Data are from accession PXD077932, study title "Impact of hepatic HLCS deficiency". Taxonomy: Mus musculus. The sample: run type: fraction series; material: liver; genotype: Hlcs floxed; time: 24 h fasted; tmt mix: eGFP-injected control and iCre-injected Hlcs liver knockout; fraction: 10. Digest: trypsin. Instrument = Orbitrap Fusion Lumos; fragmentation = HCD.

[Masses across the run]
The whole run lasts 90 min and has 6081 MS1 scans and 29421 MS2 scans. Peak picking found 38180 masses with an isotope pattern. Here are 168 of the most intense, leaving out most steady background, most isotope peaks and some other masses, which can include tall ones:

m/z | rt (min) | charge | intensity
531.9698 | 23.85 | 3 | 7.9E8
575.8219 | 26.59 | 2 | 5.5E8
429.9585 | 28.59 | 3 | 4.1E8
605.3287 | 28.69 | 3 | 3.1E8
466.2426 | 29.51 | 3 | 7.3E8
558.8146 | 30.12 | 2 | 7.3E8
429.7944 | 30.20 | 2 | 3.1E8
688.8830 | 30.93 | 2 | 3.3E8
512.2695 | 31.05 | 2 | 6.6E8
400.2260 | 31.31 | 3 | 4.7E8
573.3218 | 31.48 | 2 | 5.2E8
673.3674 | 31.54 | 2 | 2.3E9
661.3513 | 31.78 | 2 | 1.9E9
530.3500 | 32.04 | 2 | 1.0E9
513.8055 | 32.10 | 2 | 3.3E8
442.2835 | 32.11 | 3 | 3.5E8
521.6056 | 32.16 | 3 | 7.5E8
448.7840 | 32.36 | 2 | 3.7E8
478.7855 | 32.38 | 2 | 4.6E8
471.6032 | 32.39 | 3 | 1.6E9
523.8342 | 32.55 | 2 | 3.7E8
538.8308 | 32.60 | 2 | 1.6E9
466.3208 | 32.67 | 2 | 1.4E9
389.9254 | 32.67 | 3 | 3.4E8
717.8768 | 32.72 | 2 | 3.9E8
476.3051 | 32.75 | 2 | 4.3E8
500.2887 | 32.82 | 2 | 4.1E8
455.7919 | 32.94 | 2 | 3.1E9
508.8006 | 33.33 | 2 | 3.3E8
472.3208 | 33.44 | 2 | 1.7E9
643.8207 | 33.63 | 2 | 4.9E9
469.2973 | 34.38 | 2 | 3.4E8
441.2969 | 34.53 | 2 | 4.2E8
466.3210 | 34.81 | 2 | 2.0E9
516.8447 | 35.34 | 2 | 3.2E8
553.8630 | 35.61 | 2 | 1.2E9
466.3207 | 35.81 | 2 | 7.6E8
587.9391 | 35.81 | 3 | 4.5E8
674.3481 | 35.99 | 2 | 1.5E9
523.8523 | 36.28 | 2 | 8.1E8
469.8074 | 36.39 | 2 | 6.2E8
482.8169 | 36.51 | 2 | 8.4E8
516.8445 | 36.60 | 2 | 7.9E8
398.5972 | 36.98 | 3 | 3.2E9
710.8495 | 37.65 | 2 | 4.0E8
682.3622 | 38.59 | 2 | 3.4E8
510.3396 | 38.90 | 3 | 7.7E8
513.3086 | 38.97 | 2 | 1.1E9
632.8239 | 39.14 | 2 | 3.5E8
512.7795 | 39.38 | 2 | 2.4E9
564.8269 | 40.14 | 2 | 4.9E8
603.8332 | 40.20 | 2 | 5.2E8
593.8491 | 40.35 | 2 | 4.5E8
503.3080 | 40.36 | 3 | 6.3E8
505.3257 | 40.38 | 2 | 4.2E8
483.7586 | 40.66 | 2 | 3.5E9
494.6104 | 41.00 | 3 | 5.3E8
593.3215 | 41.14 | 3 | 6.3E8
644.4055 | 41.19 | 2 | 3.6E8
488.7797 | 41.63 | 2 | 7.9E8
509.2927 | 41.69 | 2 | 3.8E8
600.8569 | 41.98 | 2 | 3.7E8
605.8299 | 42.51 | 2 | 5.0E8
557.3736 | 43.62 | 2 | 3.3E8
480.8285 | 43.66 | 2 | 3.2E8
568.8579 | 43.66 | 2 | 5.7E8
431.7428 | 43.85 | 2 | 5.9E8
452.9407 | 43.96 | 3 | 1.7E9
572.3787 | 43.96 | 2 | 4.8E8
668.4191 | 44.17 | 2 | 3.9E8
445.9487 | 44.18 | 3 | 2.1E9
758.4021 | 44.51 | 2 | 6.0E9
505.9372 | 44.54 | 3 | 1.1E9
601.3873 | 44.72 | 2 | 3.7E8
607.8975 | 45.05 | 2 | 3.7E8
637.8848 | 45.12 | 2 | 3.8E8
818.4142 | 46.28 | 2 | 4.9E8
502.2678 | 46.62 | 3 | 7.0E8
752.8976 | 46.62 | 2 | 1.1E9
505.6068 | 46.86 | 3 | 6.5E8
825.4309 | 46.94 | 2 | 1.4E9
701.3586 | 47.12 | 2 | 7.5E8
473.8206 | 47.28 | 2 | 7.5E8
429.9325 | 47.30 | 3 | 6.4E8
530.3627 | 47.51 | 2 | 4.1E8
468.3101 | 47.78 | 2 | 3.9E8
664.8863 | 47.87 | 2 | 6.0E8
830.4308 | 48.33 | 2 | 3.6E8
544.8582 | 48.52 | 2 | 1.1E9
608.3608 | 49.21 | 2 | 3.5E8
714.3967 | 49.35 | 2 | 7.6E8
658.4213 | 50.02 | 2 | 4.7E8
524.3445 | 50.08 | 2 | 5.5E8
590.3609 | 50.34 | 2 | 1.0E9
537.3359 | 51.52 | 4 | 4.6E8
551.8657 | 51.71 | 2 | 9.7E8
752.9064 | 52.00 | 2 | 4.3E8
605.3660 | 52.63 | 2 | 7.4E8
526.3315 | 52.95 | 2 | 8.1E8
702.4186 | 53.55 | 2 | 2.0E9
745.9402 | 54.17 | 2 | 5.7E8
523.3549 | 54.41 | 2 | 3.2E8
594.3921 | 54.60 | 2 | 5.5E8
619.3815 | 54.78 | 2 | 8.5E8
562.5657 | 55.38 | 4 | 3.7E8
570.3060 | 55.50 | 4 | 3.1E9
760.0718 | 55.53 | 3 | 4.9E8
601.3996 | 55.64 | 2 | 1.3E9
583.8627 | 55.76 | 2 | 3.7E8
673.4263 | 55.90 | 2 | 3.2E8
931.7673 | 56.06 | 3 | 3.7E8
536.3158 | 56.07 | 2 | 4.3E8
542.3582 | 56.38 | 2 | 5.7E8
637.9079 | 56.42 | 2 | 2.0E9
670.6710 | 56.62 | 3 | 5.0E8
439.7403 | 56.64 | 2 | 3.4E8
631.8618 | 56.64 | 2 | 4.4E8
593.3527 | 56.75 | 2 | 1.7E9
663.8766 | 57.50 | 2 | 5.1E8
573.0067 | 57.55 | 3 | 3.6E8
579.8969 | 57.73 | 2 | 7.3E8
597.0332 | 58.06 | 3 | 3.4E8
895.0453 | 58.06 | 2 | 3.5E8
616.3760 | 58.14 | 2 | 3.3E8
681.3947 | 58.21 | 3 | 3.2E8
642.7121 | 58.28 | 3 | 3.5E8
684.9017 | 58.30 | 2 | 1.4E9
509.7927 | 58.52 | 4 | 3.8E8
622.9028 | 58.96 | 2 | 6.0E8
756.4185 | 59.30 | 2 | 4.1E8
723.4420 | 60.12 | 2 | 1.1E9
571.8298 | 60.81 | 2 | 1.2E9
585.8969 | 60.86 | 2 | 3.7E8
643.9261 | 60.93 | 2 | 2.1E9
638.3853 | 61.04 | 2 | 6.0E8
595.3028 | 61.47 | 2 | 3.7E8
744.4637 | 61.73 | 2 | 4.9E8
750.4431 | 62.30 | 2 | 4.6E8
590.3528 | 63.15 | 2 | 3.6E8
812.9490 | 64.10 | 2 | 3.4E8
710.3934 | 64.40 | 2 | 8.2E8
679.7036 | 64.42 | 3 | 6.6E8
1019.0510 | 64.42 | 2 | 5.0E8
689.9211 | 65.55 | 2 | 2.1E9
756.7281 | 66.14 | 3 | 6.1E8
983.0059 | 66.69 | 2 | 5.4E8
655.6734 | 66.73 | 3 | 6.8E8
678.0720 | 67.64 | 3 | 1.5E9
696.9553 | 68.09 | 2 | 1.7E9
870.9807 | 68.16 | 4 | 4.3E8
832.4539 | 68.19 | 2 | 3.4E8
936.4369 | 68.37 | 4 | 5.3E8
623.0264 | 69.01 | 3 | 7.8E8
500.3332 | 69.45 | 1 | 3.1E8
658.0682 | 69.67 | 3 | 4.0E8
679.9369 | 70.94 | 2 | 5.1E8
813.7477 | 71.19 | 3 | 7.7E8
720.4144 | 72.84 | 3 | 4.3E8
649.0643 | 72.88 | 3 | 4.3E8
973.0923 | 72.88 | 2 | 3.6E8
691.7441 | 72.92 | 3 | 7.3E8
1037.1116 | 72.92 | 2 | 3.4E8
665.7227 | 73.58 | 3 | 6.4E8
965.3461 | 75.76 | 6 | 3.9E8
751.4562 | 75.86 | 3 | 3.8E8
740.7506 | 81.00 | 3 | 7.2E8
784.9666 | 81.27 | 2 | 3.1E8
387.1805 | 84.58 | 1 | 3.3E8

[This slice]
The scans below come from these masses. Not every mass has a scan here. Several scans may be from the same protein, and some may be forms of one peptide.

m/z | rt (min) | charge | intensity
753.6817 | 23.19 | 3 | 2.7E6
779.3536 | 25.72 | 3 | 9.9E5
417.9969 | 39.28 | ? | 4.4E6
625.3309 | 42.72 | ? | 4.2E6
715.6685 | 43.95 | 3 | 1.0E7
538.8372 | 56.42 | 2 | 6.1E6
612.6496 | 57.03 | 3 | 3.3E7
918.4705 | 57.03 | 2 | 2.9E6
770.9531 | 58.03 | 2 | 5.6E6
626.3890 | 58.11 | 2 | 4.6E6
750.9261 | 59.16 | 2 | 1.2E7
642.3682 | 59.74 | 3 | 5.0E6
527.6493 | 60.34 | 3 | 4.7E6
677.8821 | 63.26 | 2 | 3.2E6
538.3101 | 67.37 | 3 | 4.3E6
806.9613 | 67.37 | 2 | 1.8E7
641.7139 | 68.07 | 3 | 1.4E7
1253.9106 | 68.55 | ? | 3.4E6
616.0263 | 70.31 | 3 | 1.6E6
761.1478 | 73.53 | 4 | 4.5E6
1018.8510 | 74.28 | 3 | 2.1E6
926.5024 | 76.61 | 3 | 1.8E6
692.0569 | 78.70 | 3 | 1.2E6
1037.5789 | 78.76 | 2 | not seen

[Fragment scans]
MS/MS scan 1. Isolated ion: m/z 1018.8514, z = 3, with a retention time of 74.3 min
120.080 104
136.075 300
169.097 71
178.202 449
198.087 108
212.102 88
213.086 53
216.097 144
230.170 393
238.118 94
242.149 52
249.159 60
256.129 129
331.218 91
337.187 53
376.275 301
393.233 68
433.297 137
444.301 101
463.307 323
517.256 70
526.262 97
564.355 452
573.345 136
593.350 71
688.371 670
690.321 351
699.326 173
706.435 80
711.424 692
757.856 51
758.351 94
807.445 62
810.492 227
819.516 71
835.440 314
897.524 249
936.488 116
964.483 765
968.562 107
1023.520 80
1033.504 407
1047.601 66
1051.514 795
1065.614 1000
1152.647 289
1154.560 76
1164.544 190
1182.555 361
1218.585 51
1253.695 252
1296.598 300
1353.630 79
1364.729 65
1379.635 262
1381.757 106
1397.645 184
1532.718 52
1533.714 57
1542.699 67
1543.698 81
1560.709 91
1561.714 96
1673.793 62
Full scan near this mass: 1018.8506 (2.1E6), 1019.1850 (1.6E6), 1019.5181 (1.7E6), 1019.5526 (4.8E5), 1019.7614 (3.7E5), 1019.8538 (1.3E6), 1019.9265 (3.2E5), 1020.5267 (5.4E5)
Ions assigned:
120.080,imm. F
136.075,imm. Y
169.097,internal PA
198.087,internal NT-H2O
216.097,internal NT
230.170,cleaved tag
238.118,internal SPA-H2O
242.149,internal LQ
256.129,internal SPA
331.218,b1
376.275,y1
444.301,b2
463.307,y2
564.355,y3
573.345,b3
688.371,b4
711.424,y4
807.445,a5
810.492,y5
835.440,b5
897.524,y6
936.488,a6
964.483,b6
968.562,y7
1023.520,a7
1033.504,b7-H2O
1047.601,y8-H2O
1051.514,b7
1065.614,y8
1152.647,y9
1154.560,a8
1164.544,b8-H2O
1182.555,b8
1253.695,y10
1296.598,b9
1364.729,y11-NH3
1379.635,b10-H2O
1381.757,y11
1397.645,b10
1532.718,a11
1533.714,a11 13C
1542.699,b11-H2O
1543.698,b11-H2O 13C
1560.709,b11
1561.714,b11 13C
1673.793,b12
Candidate peptides:
- [TMT6plex]-TIEDFESMNTYLQTSPASVFTSK[TMT6plex] - 99%
Protein: Arylamine N-acetyltransferase 2 (Nat2, P50295)

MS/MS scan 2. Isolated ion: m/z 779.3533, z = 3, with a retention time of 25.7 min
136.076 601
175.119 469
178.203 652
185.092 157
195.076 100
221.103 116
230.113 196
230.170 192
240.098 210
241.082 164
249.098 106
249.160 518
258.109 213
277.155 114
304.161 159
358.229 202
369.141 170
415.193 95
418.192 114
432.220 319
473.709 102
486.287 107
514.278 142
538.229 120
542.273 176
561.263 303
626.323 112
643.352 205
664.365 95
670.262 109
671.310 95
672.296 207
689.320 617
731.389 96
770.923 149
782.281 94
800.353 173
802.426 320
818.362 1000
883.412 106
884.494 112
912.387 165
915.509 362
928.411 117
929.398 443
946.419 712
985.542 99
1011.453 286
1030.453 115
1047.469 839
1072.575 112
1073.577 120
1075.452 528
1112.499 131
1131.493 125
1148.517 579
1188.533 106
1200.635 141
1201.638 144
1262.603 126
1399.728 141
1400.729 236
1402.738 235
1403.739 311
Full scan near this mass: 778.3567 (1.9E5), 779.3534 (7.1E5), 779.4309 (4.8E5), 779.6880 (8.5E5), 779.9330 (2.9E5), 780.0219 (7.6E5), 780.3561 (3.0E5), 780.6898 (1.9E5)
Ions assigned:
136.076,imm. Y
175.119,y1
230.113,internal TQ
240.098,internal EQ-H2O
249.160,a2
258.109,internal EQ
277.155,b2
304.161,y2
415.193,y3-NH3
432.220,y3
473.709,b7^2
514.278,a4
538.229,b8^2
542.273,b4
561.263,y4
672.296,y5-NH3
1011.453,b8-CH4SO
1030.453,y16^2
1047.469,y8
1075.452,b8
1131.493,y9-NH3
1148.517,y9
1188.533,b9
Candidate peptides:
- YIQHM[Oxidation]EQELTTQEQEQER - 99%
Protein: E3 ubiquitin-protein ligase RNF25 (Rnf25, Q9QZR0)

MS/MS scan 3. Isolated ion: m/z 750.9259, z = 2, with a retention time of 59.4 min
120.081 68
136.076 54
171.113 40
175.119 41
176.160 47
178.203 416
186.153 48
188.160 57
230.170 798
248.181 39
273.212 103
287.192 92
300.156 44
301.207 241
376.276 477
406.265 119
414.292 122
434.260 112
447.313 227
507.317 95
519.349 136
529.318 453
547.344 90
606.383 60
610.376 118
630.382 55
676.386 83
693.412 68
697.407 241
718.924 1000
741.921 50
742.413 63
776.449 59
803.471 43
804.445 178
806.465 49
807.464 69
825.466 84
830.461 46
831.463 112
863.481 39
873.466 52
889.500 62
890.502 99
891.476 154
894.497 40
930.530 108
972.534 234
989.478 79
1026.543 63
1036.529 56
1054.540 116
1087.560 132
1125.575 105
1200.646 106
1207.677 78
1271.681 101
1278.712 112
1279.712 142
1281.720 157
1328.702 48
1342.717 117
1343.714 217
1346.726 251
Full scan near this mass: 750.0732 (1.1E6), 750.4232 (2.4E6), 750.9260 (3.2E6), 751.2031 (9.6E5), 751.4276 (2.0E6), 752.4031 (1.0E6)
Ions assigned:
120.081,imm. F
136.076,imm. Y
230.170,cleaved tag
273.212,a1
301.207,b1
376.276,y1
414.292,b2
447.313,y2
529.318,b3
610.376,y3
676.386,b4
697.407,y4
741.921,precursor-H2O^2
742.413,precursor-NH3^2
776.449,a5
804.445,b5
825.466,y5
863.481,a6
873.466,b6-H2O
891.476,b6
972.534,y6
1026.543,a7
1036.529,b7-H2O
1054.540,b7
1087.560,y7
1125.575,b8
1200.646,y8
Candidate peptides:
- [TMT6plex]-ALDFQSYAK[TMT6plex] - 99%
Protein: 7-alpha-hydroxycholest-4-en-3-one 12-alpha-hydroxylase (Cyp8b1, O88962)

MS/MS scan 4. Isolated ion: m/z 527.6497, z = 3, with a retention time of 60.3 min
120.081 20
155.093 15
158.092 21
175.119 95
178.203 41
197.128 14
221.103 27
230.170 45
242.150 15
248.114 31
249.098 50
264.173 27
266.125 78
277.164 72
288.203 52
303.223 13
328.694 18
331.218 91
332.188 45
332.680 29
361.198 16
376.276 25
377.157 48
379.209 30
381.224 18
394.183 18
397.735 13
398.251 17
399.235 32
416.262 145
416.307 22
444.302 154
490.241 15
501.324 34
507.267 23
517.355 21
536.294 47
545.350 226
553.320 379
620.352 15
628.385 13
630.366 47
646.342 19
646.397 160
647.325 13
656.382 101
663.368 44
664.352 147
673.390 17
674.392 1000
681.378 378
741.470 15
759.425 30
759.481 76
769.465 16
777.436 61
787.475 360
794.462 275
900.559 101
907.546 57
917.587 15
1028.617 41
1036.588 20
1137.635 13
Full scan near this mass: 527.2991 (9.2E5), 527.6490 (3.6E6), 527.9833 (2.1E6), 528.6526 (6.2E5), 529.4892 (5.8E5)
Ions assigned:
158.092,y1-NH3
175.119,y1
230.170,cleaved tag
242.150,internal LQ
266.125,internal QH
277.164,y4^2
288.203,y2
303.223,a1
331.218,b1
332.680,y5-NH3^2
379.209,internal LQH
394.183,internal QHQ
397.735,y6^2
398.251,y3-H2O
399.235,y3-NH3
416.262,y3
416.307,a2
444.302,b2
507.267,internal LQHQ
517.355,a3
536.294,y4-NH3
545.350,b3
553.320,y4
646.397,a4
656.382,b4-H2O
664.352,y5-NH3
674.392,b4
681.378,y5
759.481,a5
769.465,b5-H2O
777.436,y6-NH3
787.475,b5
794.462,y6
900.559,b6
907.546,y7
1028.617,b7
1036.588,y8
1137.635,y9
Candidate peptides:
- [TMT6plex]-TLTEILQHQIR - 99%
Protein: Arylamine N-acetyltransferase 2 (Nat2, P50295) (or a close relative)

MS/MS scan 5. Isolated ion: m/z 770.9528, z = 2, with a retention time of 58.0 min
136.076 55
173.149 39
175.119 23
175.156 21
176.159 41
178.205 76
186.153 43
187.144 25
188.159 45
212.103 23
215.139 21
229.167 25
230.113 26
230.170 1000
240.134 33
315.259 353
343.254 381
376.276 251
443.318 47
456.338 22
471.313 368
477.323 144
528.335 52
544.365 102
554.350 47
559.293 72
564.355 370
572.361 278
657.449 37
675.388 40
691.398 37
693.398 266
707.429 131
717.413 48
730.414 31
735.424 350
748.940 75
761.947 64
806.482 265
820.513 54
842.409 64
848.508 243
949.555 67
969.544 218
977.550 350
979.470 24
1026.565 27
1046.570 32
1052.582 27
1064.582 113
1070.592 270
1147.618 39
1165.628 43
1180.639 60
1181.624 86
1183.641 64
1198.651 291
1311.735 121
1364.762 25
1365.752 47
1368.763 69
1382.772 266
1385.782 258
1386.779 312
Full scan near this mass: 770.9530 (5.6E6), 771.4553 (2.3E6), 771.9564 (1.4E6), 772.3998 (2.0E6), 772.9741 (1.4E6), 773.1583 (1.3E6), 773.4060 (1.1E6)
Ions assigned:
136.076,imm. Y
212.103,internal QT-H2O
230.113,internal QT
230.170,cleaved tag
315.259,a1
343.254,b1
376.276,y1
443.318,a2
471.313,b2
477.323,y2
544.365,a3
554.350,b3-H2O
564.355,y3
572.361,b3
675.388,y4-H2O
693.398,y4
707.429,a4
717.413,b4-H2O
735.424,b4
761.947,precursor-H2O^2
806.482,y5
820.513,a5
848.508,b5
949.555,a6
969.544,y6
977.550,b6
1046.570,b7-H2O
1052.582,y7-H2O
1064.582,b7
1070.592,y7
1147.618,b8-H2O
1165.628,b8
1180.639,y8-H2O
1181.624,y8-NH3
1198.651,y8
Candidate peptides:
- [TMT6plex]-IQTYLESTK[TMT6plex] - 99%
Protein: UMP-CMP kinase (Cmpk1, Q9DBP5)

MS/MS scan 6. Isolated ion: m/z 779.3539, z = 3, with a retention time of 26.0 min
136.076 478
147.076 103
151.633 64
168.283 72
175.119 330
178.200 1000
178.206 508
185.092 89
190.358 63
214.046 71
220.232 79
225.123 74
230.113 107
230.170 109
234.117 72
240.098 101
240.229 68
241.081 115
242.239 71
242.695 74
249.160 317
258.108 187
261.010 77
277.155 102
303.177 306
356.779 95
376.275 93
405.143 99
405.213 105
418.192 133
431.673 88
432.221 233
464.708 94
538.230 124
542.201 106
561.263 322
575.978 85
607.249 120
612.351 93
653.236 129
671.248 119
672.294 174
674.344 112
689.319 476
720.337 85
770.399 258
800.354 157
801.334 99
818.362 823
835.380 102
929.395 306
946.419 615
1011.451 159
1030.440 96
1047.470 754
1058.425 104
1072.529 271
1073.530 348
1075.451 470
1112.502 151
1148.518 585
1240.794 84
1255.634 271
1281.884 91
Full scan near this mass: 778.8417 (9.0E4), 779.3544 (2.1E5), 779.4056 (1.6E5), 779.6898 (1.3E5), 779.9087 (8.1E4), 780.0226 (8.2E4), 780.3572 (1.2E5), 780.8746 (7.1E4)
Same precursor as scan 2 and at about the same time. Shared peaks include scan 2's b2, b8, b8^2, y1, y3, y4, y8 and y9.
Ions assigned:
136.076,imm. Y
175.119,y1
230.113,internal TQ
240.098,internal EQ-H2O
249.160,a2
258.108,internal EQ
277.155,b2
405.143,internal M[Oxidation]EQ
405.213,b3
432.221,y3
538.230,b8^2
542.201,internal QHM[Oxidation]E
561.263,y4
1011.451,b8-CH4SO
1047.470,y8
1058.425,b8-NH3
1075.451,b8
1148.518,y9
Candidate peptides:
- YIQHM[Oxidation]EQELTTQEQEQER - 98%
Protein: E3 ubiquitin-protein ligase RNF25 (Rnf25, Q9QZR0)

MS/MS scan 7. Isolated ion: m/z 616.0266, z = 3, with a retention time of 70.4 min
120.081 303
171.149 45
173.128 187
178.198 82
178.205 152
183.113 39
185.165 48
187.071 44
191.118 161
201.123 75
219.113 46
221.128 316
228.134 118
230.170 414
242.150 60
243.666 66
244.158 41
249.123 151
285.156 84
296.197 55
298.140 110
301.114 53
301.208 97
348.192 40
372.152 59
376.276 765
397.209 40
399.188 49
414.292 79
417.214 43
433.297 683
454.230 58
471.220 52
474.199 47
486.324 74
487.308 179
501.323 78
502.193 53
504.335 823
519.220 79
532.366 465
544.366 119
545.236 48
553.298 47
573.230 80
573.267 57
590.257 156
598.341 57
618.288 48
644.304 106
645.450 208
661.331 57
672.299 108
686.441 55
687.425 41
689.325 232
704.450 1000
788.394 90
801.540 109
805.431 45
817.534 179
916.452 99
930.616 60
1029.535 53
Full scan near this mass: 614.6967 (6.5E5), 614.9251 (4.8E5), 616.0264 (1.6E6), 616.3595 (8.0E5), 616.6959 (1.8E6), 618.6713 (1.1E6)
Ions assigned:
120.081,imm. F
173.128,internal IS-CO
183.113,internal IS-H2O
187.071,internal GE
191.118,a2
201.123,internal IS
219.113,b2
228.134,internal VQ
230.170,cleaved tag
242.150,internal QL
244.158,y2-NH3^2
285.156,internal NAV
301.114,internal GEN
372.152,internal GENA
376.276,y1
486.324,y2-H2O
487.308,y2-NH3
502.193,b5-NH3
504.335,y2
519.220,b5
573.230,b6-NH3
590.257,b6
661.331,a7
672.299,b7-NH3
686.441,y4-H2O
687.425,y4-NH3
689.325,b7
704.450,y4
788.394,b8
817.534,y5
916.452,b9
930.616,y6
1029.535,b10
Candidate peptides:
- AFGENAVVQLISLQK[TMT6plex] - 99%
Protein: von Willebrand factor A domain-containing protein 5A (Vwa5a, Q99KC8)

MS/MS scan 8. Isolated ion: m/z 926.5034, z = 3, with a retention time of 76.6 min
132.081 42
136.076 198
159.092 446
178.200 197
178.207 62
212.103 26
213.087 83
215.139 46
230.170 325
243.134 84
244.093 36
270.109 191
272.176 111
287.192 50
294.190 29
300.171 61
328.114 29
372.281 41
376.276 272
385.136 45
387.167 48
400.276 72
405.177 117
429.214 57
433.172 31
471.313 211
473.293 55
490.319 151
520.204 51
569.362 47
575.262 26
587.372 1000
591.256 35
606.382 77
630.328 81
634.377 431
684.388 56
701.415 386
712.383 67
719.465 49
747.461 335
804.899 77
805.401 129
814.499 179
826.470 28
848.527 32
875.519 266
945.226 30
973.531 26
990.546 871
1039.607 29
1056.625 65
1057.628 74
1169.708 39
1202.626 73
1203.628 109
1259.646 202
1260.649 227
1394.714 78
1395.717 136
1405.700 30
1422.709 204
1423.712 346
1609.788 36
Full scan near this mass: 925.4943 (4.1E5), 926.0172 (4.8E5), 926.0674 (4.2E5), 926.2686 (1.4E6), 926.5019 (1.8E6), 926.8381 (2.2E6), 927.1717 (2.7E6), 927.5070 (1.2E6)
Ions assigned: nothing assigned
Candidate peptides: no peptide assigned

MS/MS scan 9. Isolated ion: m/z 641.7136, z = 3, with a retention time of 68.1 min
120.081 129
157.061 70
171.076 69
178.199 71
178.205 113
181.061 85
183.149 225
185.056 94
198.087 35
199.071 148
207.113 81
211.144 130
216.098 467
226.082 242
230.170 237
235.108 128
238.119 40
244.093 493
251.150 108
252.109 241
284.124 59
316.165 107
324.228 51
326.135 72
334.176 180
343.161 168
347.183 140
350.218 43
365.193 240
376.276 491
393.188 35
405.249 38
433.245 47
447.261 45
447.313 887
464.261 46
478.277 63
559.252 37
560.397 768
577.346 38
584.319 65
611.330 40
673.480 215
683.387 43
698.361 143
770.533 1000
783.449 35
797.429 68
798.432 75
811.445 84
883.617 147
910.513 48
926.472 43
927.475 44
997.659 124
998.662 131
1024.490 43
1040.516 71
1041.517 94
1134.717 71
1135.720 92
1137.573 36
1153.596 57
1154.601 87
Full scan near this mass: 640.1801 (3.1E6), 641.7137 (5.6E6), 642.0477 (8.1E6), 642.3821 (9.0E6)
Ions assigned:
120.081,imm. F
183.149,internal LP-CO
207.113,internal SF-CO
211.144,internal LP
216.098,a2
226.082,b2-H2O
230.170,cleaved tag
235.108,internal SF
244.093,b2
251.150,internal IH
252.109,internal HN
316.165,internal VSF-H2O
324.228,internal LPI
326.135,b3-NH3
334.176,internal VSF
343.161,b3
350.218,internal VIH
365.193,internal IHN
376.276,y1
433.245,internal VSFV
447.261,internal SFVI
447.313,y2
464.261,internal VIHN
478.277,internal IHNL
559.252,b5-H2O
560.397,y3
673.480,y4
770.533,y5
883.617,y6
926.472,b8
927.475,b8 13C
997.659,y7
998.662,y7 13C
1040.516,b9
1134.717,y8
1135.720,y8 13C
1153.596,b10
Candidate peptides:
- NEVSFVIHNLPIIAK[TMT6plex] - 99%
Protein: Selenide, water dikinase 2 (Sephs2, P97364)

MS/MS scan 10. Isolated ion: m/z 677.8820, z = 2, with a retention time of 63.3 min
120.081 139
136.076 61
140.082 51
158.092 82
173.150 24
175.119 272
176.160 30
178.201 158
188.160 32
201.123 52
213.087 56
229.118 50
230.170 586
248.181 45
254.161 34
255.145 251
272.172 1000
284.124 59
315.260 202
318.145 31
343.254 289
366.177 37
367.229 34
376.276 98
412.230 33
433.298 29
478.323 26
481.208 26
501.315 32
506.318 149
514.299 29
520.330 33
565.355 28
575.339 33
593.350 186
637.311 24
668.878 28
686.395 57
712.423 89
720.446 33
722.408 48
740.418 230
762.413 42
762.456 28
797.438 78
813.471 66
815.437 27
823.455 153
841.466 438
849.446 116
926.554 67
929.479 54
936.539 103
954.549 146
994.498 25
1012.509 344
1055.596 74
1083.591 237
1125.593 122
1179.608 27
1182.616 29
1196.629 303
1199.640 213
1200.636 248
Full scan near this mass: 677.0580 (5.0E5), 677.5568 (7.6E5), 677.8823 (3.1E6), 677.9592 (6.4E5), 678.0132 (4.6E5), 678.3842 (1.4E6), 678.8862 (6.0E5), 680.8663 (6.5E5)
Ions assigned:
120.081,imm. F
136.076,imm. Y
158.092,y1-NH3
175.119,y1
230.170,cleaved tag
254.161,y2-H2O
255.145,y2-NH3
272.172,y2
315.260,a1
343.254,b1
478.323,a2
506.318,b2
514.299,y4
565.355,a3
575.339,b3-H2O
593.350,b3
668.878,precursor-H2O^2
712.423,a4
722.408,b4-H2O
740.418,b4
762.413,y6
813.471,a5
823.455,b5-H2O
841.466,b5
849.446,y7
926.554,a6
936.539,b6-H2O
954.549,b6
994.498,y8-H2O
1012.509,y8
1055.596,a7
1083.591,b7
Candidate peptides:
- [TMT6plex]-IYSFTLEPR - 99%
Protein: Arylamine N-acetyltransferase 2 (Nat2, P50295) (or a close relative)

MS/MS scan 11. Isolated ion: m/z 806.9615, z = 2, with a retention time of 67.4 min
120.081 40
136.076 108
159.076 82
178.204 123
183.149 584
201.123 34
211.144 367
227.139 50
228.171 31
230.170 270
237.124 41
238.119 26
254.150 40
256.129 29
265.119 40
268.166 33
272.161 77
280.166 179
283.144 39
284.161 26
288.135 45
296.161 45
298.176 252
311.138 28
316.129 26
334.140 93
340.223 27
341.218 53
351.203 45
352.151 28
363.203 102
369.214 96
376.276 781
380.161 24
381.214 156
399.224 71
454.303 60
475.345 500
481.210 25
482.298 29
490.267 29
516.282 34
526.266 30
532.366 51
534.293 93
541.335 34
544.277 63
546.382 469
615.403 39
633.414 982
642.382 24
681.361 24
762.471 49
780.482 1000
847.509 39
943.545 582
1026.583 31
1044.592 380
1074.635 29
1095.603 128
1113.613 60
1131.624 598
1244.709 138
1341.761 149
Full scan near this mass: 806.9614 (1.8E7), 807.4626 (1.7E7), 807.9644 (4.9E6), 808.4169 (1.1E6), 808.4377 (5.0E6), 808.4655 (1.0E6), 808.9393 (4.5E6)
Ions assigned:
120.081,imm. F
136.076,imm. Y
159.076,b2
183.149,internal LP-CO
201.123,internal LS
211.144,internal LP
230.170,cleaved tag
237.124,internal TY-CO
254.150,b3-H2O
265.119,internal TY
268.166,internal GLP
272.161,b3
280.166,internal PLS-H2O
283.144,internal YF-CO
298.176,internal PLS
311.138,internal YF
334.140,internal STY-H2O
341.218,a4
351.203,b4-H2O
352.151,internal STY
369.214,b4
376.276,y1
399.224,internal PLST
454.303,a5
475.345,y2
482.298,b5
546.382,y3
615.403,y4-H2O
633.414,y4
762.471,y5-H2O
780.482,y5
943.545,y6
1026.583,y7-H2O
1044.592,y7
1113.613,y8-H2O
1131.624,y8
1244.709,y9
1341.761,y10
Candidate peptides:
- TGLPLSTYFSAVK[TMT6plex] - 50%
- TGLPISTYFSAVK[TMT6plex] - 50%
The I/L forms fit the peaks equally well.
Protein: Glycerol kinase (Gk, Q64516) (or a close relative)

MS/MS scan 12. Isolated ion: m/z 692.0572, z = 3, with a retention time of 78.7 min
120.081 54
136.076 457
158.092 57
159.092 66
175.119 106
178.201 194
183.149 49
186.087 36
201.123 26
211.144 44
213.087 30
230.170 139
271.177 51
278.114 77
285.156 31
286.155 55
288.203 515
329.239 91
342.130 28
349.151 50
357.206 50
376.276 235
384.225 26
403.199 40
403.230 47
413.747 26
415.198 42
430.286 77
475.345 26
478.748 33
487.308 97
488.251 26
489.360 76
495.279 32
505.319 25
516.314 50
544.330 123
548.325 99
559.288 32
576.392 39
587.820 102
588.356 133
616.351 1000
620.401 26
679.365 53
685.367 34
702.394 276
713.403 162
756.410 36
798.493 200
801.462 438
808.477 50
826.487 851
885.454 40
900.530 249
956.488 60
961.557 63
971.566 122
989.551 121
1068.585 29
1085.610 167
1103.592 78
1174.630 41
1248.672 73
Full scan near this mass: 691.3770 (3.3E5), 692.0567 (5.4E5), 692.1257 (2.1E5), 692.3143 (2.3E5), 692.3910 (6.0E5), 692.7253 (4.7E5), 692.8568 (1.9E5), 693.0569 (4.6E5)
Ions assigned:
136.076,imm. Y
158.092,y1-NH3
159.092,imm. W
175.119,y1
183.149,internal PL-CO
186.087,internal NA
211.144,internal PL
230.170,cleaved tag
271.177,y2-NH3
278.114,internal YN
285.156,internal NAV
286.155,internal VW
288.203,y2
329.239,b1
349.151,internal YNA
384.225,internal NAVV
403.230,y3
415.198,internal WLD
430.286,b2
487.308,b3
488.251,internal PLYN
516.314,y4
559.288,internal PLYNA
588.356,a4
616.351,b4
685.367,y5-NH3
702.394,y5
713.403,b5
798.493,a6
801.462,y6
808.477,b6-H2O
826.487,b6
900.530,y7
961.557,a7
971.566,y8
989.551,b7
1068.585,y9-NH3
1085.610,y9
1103.592,b8
1174.630,b9
1248.672,y10
Candidate peptides:
- [TMT6plex]-VTGEPLYNAVVWLDLR - 99%
Protein: Glycerol kinase (Gk, Q64516)

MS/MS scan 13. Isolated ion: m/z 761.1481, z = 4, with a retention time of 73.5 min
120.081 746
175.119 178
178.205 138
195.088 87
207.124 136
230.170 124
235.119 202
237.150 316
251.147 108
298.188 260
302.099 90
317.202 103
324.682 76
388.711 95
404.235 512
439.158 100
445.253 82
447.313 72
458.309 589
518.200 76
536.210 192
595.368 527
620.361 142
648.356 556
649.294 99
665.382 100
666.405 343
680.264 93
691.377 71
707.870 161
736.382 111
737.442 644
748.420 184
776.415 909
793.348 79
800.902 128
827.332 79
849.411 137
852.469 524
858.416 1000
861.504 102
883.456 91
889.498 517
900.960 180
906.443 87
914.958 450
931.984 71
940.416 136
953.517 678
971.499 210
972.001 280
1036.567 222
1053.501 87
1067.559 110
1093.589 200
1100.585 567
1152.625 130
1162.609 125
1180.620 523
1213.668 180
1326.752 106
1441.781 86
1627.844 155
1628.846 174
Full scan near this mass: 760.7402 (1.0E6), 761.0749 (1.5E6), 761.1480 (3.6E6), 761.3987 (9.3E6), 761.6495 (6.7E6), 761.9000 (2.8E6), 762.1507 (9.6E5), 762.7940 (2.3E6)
Ions assigned:
120.081,imm. F
175.119,y1
195.088,internal HG
207.124,internal PH-CO
230.170,cleaved tag
235.119,internal PH
298.188,y5^2
302.099,internal GED
317.202,b1
404.235,b2
439.158,internal HGED
458.309,y4
536.210,internal PHGED
595.368,y5
620.361,a4
648.356,b4
649.294,internal PHGEDL
666.405,y6
707.870,b11^2
736.382,b12^2
737.442,y7
748.420,a5
776.415,b5
800.902,b13^2
849.411,b14-H2O^2
852.469,y8
858.416,b14^2
861.504,a6
889.498,b6
906.443,b15-NH3^2
914.958,b15^2
953.517,y9
971.499,b16^2
972.001,b16^2 13C
1036.567,b7
1093.589,b8
1100.585,y10
1152.625,a9
1162.609,b9-H2O
1180.620,b9
1213.668,y11
1326.752,y12
1441.781,y13
1627.844,y15
1628.846,y15 13C
Candidate peptides:
- [TMT6plex]-SSPFQLFGSPHGEDLLFTDAAHGLLR - 99%
Protein: Inhibitor of carbonic anhydrase (Inhca, Q9DBD0)

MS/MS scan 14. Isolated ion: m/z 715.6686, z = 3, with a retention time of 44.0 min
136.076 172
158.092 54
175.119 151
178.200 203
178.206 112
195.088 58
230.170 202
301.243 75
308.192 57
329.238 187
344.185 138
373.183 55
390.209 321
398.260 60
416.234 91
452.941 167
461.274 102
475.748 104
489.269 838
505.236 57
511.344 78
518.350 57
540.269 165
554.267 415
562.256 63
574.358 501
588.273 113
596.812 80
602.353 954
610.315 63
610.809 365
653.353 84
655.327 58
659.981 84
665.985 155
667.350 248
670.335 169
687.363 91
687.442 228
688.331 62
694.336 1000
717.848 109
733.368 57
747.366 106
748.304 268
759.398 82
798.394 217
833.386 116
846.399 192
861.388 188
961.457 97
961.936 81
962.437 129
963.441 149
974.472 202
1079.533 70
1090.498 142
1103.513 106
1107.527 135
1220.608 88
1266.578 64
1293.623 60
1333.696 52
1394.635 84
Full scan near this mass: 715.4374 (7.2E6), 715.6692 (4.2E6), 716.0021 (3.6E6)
Ions assigned:
136.076,imm. Y
158.092,y1-NH3
175.119,y1
230.170,cleaved tag
344.185,b4^2
373.183,y3-NH3
390.209,y3
416.234,b2
505.236,y4
554.267,b7^2
588.273,y5-CH4SO
610.809,b8^2
667.350,b9^2
670.335,b4-NH3
687.363,b4
694.336,precursor-CH4SO^3
747.366,b10^2
748.304,y6-CH4SO
798.394,b5-NH3
861.388,y7-CH4SO
961.457,b6-NH3
974.472,y8-CH4SO
1079.533,a7
1090.498,b7-NH3
1103.513,y9-CH4SO
1107.527,b7
1220.608,b8
1266.578,y10-CH4SO
1333.696,b9
1394.635,y11-CH4SO
Candidate peptides:
- [TMT6plex]-ADRDQYELLC[Carbamidomethyl]M[Oxidation]DNTR - 99%
Protein: Inhibitor of carbonic anhydrase (Inhca, Q9DBD0)

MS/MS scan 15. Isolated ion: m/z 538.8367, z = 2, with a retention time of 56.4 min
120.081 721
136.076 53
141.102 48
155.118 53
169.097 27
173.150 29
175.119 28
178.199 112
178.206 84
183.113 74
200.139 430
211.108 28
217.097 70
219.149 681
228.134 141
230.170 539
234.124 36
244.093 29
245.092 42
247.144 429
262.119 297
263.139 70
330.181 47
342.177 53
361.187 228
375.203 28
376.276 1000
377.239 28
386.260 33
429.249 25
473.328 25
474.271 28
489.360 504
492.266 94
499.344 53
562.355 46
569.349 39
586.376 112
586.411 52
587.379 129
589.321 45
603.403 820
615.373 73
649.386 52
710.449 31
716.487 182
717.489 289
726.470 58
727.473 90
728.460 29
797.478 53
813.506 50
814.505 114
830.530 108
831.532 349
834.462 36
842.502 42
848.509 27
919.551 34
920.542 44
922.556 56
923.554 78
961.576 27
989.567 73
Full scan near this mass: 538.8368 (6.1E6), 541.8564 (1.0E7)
Ions assigned:
120.081,imm. F
200.139,internal NI-CO
219.149,a2
228.134,internal NI
230.170,cleaved tag
234.124,internal FN-CO
247.144,b2
262.119,internal FN
342.177,internal NIN
361.187,b3
375.203,internal FNI
376.276,y1
474.271,b4
489.360,y2
586.376,y3-NH3
603.403,y3
716.487,y4
813.506,y5-NH3
830.530,y5
Candidate peptides:
- VFNINLK[TMT6plex] - 98%
Protein: Interferon-activable protein 204 (Ifi204, P0DOV2) (or a close relative)

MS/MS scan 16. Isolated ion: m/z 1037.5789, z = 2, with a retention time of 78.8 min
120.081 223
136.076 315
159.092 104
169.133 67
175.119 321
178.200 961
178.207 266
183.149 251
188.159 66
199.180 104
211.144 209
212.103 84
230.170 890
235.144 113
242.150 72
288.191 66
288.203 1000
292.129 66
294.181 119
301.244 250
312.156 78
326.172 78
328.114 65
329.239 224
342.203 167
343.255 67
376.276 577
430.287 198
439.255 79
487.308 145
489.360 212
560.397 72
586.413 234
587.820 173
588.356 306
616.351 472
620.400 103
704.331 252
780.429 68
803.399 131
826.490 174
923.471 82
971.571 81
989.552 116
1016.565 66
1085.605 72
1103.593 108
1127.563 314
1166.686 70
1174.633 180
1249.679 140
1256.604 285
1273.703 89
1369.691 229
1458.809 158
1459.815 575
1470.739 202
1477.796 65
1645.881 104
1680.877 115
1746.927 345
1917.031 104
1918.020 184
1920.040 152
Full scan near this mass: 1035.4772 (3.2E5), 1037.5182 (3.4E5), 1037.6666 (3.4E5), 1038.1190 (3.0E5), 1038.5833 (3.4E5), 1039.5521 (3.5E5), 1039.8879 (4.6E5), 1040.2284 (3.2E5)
Same neutral mass as scan 12, at another charge and at about the same time. The peaks in common include that scan's b6, b7, b8, b9, y1, y2, y8 and y9.
Ions assigned:
136.076,imm. Y
159.092,imm. W
175.119,y1
230.170,cleaved tag
288.203,y2
301.244,a1
329.239,b1
342.203,internal LDL
430.287,b2
487.308,b3
588.356,a4
616.351,b4
826.490,b6
971.571,y8
989.552,b7
1085.605,y9
1103.593,b8
1174.633,b9
1273.703,b10
1458.809,y12
Candidate peptides:
- [TMT6plex]-VTGEPLYNAVVWLDLR - 99%
Protein: Glycerol kinase (Gk, Q64516)

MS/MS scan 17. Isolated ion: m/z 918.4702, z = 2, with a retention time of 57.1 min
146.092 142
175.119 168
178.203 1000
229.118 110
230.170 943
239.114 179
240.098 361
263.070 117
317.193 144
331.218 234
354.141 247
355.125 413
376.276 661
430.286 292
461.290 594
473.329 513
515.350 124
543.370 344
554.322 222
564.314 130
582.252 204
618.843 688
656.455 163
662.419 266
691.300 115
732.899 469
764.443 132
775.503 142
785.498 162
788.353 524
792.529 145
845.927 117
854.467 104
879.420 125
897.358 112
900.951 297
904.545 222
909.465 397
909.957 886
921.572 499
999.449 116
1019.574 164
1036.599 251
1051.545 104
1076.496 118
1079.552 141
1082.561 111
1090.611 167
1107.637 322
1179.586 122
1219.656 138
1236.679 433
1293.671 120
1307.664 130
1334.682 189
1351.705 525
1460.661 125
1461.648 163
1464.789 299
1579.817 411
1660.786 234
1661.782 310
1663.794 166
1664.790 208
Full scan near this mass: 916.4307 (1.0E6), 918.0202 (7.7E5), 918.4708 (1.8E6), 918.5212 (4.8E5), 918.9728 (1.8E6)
Ions assigned:
229.118,internal DL
230.170,cleaved tag
239.114,b2-H2O
240.098,b2-NH3
354.141,b3-H2O
355.125,b3-NH3
376.276,y1
515.350,y2-NH3
554.322,y7^2
582.252,b5-H2O
618.843,y8^2
662.419,y3-NH3
732.899,y10^2
775.503,y4-NH3
792.529,y4
845.927,y12-NH3^2
897.358,b8-H2O
904.545,y5-NH3
909.465,precursor-H2O^2
909.957,precursor-NH3^2
921.572,y5
1019.574,y6-NH3
1036.599,y6
1090.611,y7-NH3
1107.637,y7
1219.656,y8-NH3
1236.679,y8
1334.682,y9-NH3
1351.705,y9
1460.661,b12
1464.789,y10
1579.817,y11
Candidate peptides:
- QQDLDEADELFRK[TMT6plex] - 99%
Protein: 7-alpha-hydroxycholest-4-en-3-one 12-alpha-hydroxylase (Cyp8b1, O88962)

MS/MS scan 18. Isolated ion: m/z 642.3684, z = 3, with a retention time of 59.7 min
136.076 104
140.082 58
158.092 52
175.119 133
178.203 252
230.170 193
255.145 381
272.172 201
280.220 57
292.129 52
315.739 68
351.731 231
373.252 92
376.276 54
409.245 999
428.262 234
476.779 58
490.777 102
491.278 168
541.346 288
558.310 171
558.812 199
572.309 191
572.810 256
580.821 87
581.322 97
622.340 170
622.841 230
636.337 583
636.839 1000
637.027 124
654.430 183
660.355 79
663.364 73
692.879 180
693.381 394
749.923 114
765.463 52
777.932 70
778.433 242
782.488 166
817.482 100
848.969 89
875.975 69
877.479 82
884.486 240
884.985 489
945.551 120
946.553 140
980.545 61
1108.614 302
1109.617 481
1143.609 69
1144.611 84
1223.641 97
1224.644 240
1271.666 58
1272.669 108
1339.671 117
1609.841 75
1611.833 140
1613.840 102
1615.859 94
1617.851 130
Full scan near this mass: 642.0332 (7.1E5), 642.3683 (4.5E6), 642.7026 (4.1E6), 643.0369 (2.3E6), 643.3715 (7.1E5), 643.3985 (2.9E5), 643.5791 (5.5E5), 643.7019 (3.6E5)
Ions assigned:
136.076,imm. Y
158.092,y1-NH3
175.119,y1
230.170,cleaved tag
255.145,y2-NH3
272.172,y2
292.129,internal YQ
351.731,b2^2
409.245,b3^2
428.262,y4
490.777,b4^2
541.346,y5
572.309,b5^2
572.810,b5^2 13C
636.337,b6^2
654.430,y6
692.879,b7^2
765.463,y7-NH3
777.932,b9^2
782.488,y7
817.482,b3
945.551,y8
946.553,y8 13C
980.545,b4
1108.614,y9
1143.609,b5
1144.611,b5 13C
1223.641,y10
1271.666,b6
Candidate peptides:
- [TMT6plex]-K[TMT6plex]DDYYQILGVPR - 99%
Protein: DnaJ homolog subfamily A member 3, mitochondrial (Dnaja3, Q99M87)

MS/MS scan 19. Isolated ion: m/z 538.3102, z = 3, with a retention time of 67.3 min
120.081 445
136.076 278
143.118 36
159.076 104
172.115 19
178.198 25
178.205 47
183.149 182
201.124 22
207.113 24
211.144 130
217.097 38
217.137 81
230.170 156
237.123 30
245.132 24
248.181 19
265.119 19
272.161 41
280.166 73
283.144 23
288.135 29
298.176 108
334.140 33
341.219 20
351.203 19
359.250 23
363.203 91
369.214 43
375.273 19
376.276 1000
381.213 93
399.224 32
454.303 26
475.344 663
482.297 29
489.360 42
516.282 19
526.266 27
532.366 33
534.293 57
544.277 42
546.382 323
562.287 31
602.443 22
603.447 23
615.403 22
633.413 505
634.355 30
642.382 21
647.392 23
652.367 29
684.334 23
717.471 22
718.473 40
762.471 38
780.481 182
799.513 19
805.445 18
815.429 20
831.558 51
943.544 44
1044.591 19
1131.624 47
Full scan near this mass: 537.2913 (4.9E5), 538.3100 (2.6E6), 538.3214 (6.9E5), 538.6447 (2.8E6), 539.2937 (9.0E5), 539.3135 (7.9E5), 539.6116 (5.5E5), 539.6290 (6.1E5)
Ions assigned:
120.081,imm. F
136.076,imm. Y
159.076,b2
183.149,internal LP-CO
201.124,internal LS
211.144,internal LP
230.170,cleaved tag
237.123,internal TY-CO
265.119,internal TY
272.161,b3
280.166,internal PLS-H2O
298.176,internal PLS
341.219,a4
351.203,b4-H2O
359.250,y1-NH3
369.214,b4
376.276,y1
399.224,internal PLST
454.303,a5
475.344,y2
482.297,b5
546.382,y3
562.287,internal PLSTY
615.403,y4-H2O
633.413,y4
652.367,b7-H2O
762.471,y5-H2O
780.481,y5
815.429,b8-H2O
943.544,y6
1044.591,y7
1131.624,y8
Candidate peptides:
- TGLPLSTYFSAVK[TMT6plex] - 50%
- TGLPISTYFSAVK[TMT6plex] - 50%
The I/L forms fit the peaks equally well.
Protein: Glycerol kinase (Gk, Q64516) (or a close relative)

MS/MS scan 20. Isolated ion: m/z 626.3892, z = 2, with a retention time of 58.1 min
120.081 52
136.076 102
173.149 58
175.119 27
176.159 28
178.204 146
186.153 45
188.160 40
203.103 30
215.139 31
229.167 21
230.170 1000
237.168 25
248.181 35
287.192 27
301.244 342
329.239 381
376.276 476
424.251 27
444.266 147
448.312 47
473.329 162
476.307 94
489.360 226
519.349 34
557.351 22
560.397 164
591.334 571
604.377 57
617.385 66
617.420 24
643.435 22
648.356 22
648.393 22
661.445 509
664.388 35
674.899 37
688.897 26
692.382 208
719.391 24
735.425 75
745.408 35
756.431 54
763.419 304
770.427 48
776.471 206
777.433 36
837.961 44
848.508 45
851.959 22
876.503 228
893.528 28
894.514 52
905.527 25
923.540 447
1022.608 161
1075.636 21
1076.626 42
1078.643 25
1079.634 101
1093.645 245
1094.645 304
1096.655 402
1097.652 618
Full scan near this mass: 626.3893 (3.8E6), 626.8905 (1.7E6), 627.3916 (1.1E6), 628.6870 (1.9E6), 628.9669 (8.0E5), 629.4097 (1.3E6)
Ions assigned:
120.081,imm. F
230.170,cleaved tag
301.244,a1
329.239,b1
376.276,y1
448.312,a2
476.307,b2
489.360,y2
560.397,y3
591.334,b3
617.385,precursor-H2O^2
643.435,y4-H2O
661.445,y4
664.388,a4
692.382,b4
735.425,a5
745.408,b5-H2O
763.419,b5
776.471,y5
848.508,a6
876.503,b6
905.527,y6-H2O
923.540,y6
Candidate peptides:
- [TMT6plex]-VFDTALK[TMT6plex] - 99%
Protein: Interferon-activable protein 204 (Ifi204, P0DOV2)

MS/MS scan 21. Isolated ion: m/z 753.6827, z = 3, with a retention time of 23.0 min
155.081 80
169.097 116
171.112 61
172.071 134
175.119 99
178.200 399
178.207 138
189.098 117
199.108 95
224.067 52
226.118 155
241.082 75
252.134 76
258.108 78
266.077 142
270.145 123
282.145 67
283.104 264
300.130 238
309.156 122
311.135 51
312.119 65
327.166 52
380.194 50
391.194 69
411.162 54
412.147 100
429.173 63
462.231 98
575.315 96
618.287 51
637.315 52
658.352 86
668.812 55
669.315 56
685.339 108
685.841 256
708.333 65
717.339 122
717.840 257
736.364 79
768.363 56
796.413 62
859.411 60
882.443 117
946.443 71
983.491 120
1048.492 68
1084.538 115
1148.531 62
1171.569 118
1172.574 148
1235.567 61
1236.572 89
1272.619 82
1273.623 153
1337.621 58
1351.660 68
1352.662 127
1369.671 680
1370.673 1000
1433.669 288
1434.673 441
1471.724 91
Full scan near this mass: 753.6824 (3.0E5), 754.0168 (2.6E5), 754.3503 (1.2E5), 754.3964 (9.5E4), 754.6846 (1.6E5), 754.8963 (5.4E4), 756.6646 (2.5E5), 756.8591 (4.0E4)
Ions assigned:
172.071,b2
175.119,y1
226.118,internal AGP
252.134,internal PAT-H2O
258.108,internal EAG
270.145,internal PAT
283.104,b3-NH3
300.130,b3
327.166,internal GPAT
391.194,y3
411.162,b4-H2O
412.147,b4-NH3
429.173,b4
462.231,y4
575.315,y5
618.287,y11^2
658.352,y6-CH4SO
668.812,y12^2
669.315,y12^2 13C
685.339,y13-CH4SO^2
708.333,y13-H2O^2
717.339,y13^2
859.411,y7
882.443,y8-CH4SO
946.443,y8
983.491,y9-CH4SO
1084.538,y10-CH4SO
1148.531,y10
1171.569,y11-CH4SO
1172.574,y11-CH4SO 13C
1235.567,y11
1236.572,y11 13C
1272.619,y12-CH4SO
1369.671,y13-CH4SO
1370.673,y13-CH4SO 13C
1433.669,y13
1434.673,y13 13C
Candidate peptides:
- NGQEAGPATPTSTTSHM[Oxidation]LASER - 98%
Protein: Interferon-activable protein 204 (Ifi204, P0DOV2) (or a close relative)

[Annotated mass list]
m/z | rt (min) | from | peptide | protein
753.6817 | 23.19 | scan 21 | NGQEAGPATPTSTTSHM[Oxidation]LASER | Ifi204 (or a close relative)
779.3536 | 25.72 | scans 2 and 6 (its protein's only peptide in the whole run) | YIQHM[Oxidation]EQELTTQEQEQER | Rnf25 (rests on one peptide)
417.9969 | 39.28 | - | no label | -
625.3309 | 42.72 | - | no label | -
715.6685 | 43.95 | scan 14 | [TMT6plex]-ADRDQYELLC[Carbamidomethyl]M[Oxidation]DNTR | Inhca
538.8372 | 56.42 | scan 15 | VFNINLK[TMT6plex] | Ifi204 (or a close relative)
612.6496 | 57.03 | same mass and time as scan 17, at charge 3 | QQDLDEADELFRK[TMT6plex] | Cyp8b1
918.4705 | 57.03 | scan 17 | QQDLDEADELFRK[TMT6plex] | Cyp8b1
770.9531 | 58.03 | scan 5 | [TMT6plex]-IQTYLESTK[TMT6plex] | Cmpk1
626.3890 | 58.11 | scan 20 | [TMT6plex]-VFDTALK[TMT6plex] | Ifi204
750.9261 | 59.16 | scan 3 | [TMT6plex]-ALDFQSYAK[TMT6plex] | Cyp8b1
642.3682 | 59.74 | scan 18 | [TMT6plex]-K[TMT6plex]DDYYQILGVPR | Dnaja3
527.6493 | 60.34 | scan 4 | [TMT6plex]-TLTEILQHQIR | Nat2 (or a close relative)
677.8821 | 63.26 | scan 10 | [TMT6plex]-IYSFTLEPR | Nat2 (or a close relative)
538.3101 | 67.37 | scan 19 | TGLPLSTYFSAVK[TMT6plex] (I or L uncertain) | Gk (or a close relative)
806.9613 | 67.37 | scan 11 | TGLPLSTYFSAVK[TMT6plex] (I or L uncertain) | Gk (or a close relative)
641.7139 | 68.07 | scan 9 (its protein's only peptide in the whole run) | NEVSFVIHNLPIIAK[TMT6plex] | Sephs2 (rests on one peptide)
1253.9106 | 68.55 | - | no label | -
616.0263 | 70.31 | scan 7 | AFGENAVVQLISLQK[TMT6plex] | Vwa5a
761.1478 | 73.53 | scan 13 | [TMT6plex]-SSPFQLFGSPHGEDLLFTDAAHGLLR | Inhca
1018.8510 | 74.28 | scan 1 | [TMT6plex]-TIEDFESMNTYLQTSPASVFTSK[TMT6plex] | Nat2
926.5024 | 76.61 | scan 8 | no label | -
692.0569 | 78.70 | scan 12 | [TMT6plex]-VTGEPLYNAVVWLDLR | Gk
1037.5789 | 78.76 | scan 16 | [TMT6plex]-VTGEPLYNAVVWLDLR | Gk

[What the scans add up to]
- Scans 1, 4 and 10: 3 peptides of Arylamine N-acetyltransferase 2 (Nat2, P50295). These scans cover residues 23-33 and 189-220 of its 290 residues. 2 of the peptides could also come from a close relative.
- Scans 3 and 17: 2 peptides of 7-alpha-hydroxycholest-4-en-3-one 12-alpha-hydroxylase (Cyp8b1, O88962). These scans cover residues 95-103 and 192-204 of its 500 residues.
- Scans 11, 12, 16 and 19: 2 peptides of Glycerol kinase (Gk, Q64516). These scans cover residues 103-118 and 141-153 of its 559 residues. 1 of the peptides could also come from a close relative.
- Scans 13 and 14: 2 peptides of Inhibitor of carbonic anhydrase (Inhca, Q9DBD0). These scans cover residues 237-251 and 298-323 of its 700 residues.
- Scans 15, 20 and 21: 3 peptides of Interferon-activable protein 204 (Ifi204, P0DOV2). These scans cover residues 98-119, 268-274 and 470-476 of its 619 residues. 2 of the peptides could also come from a close relative.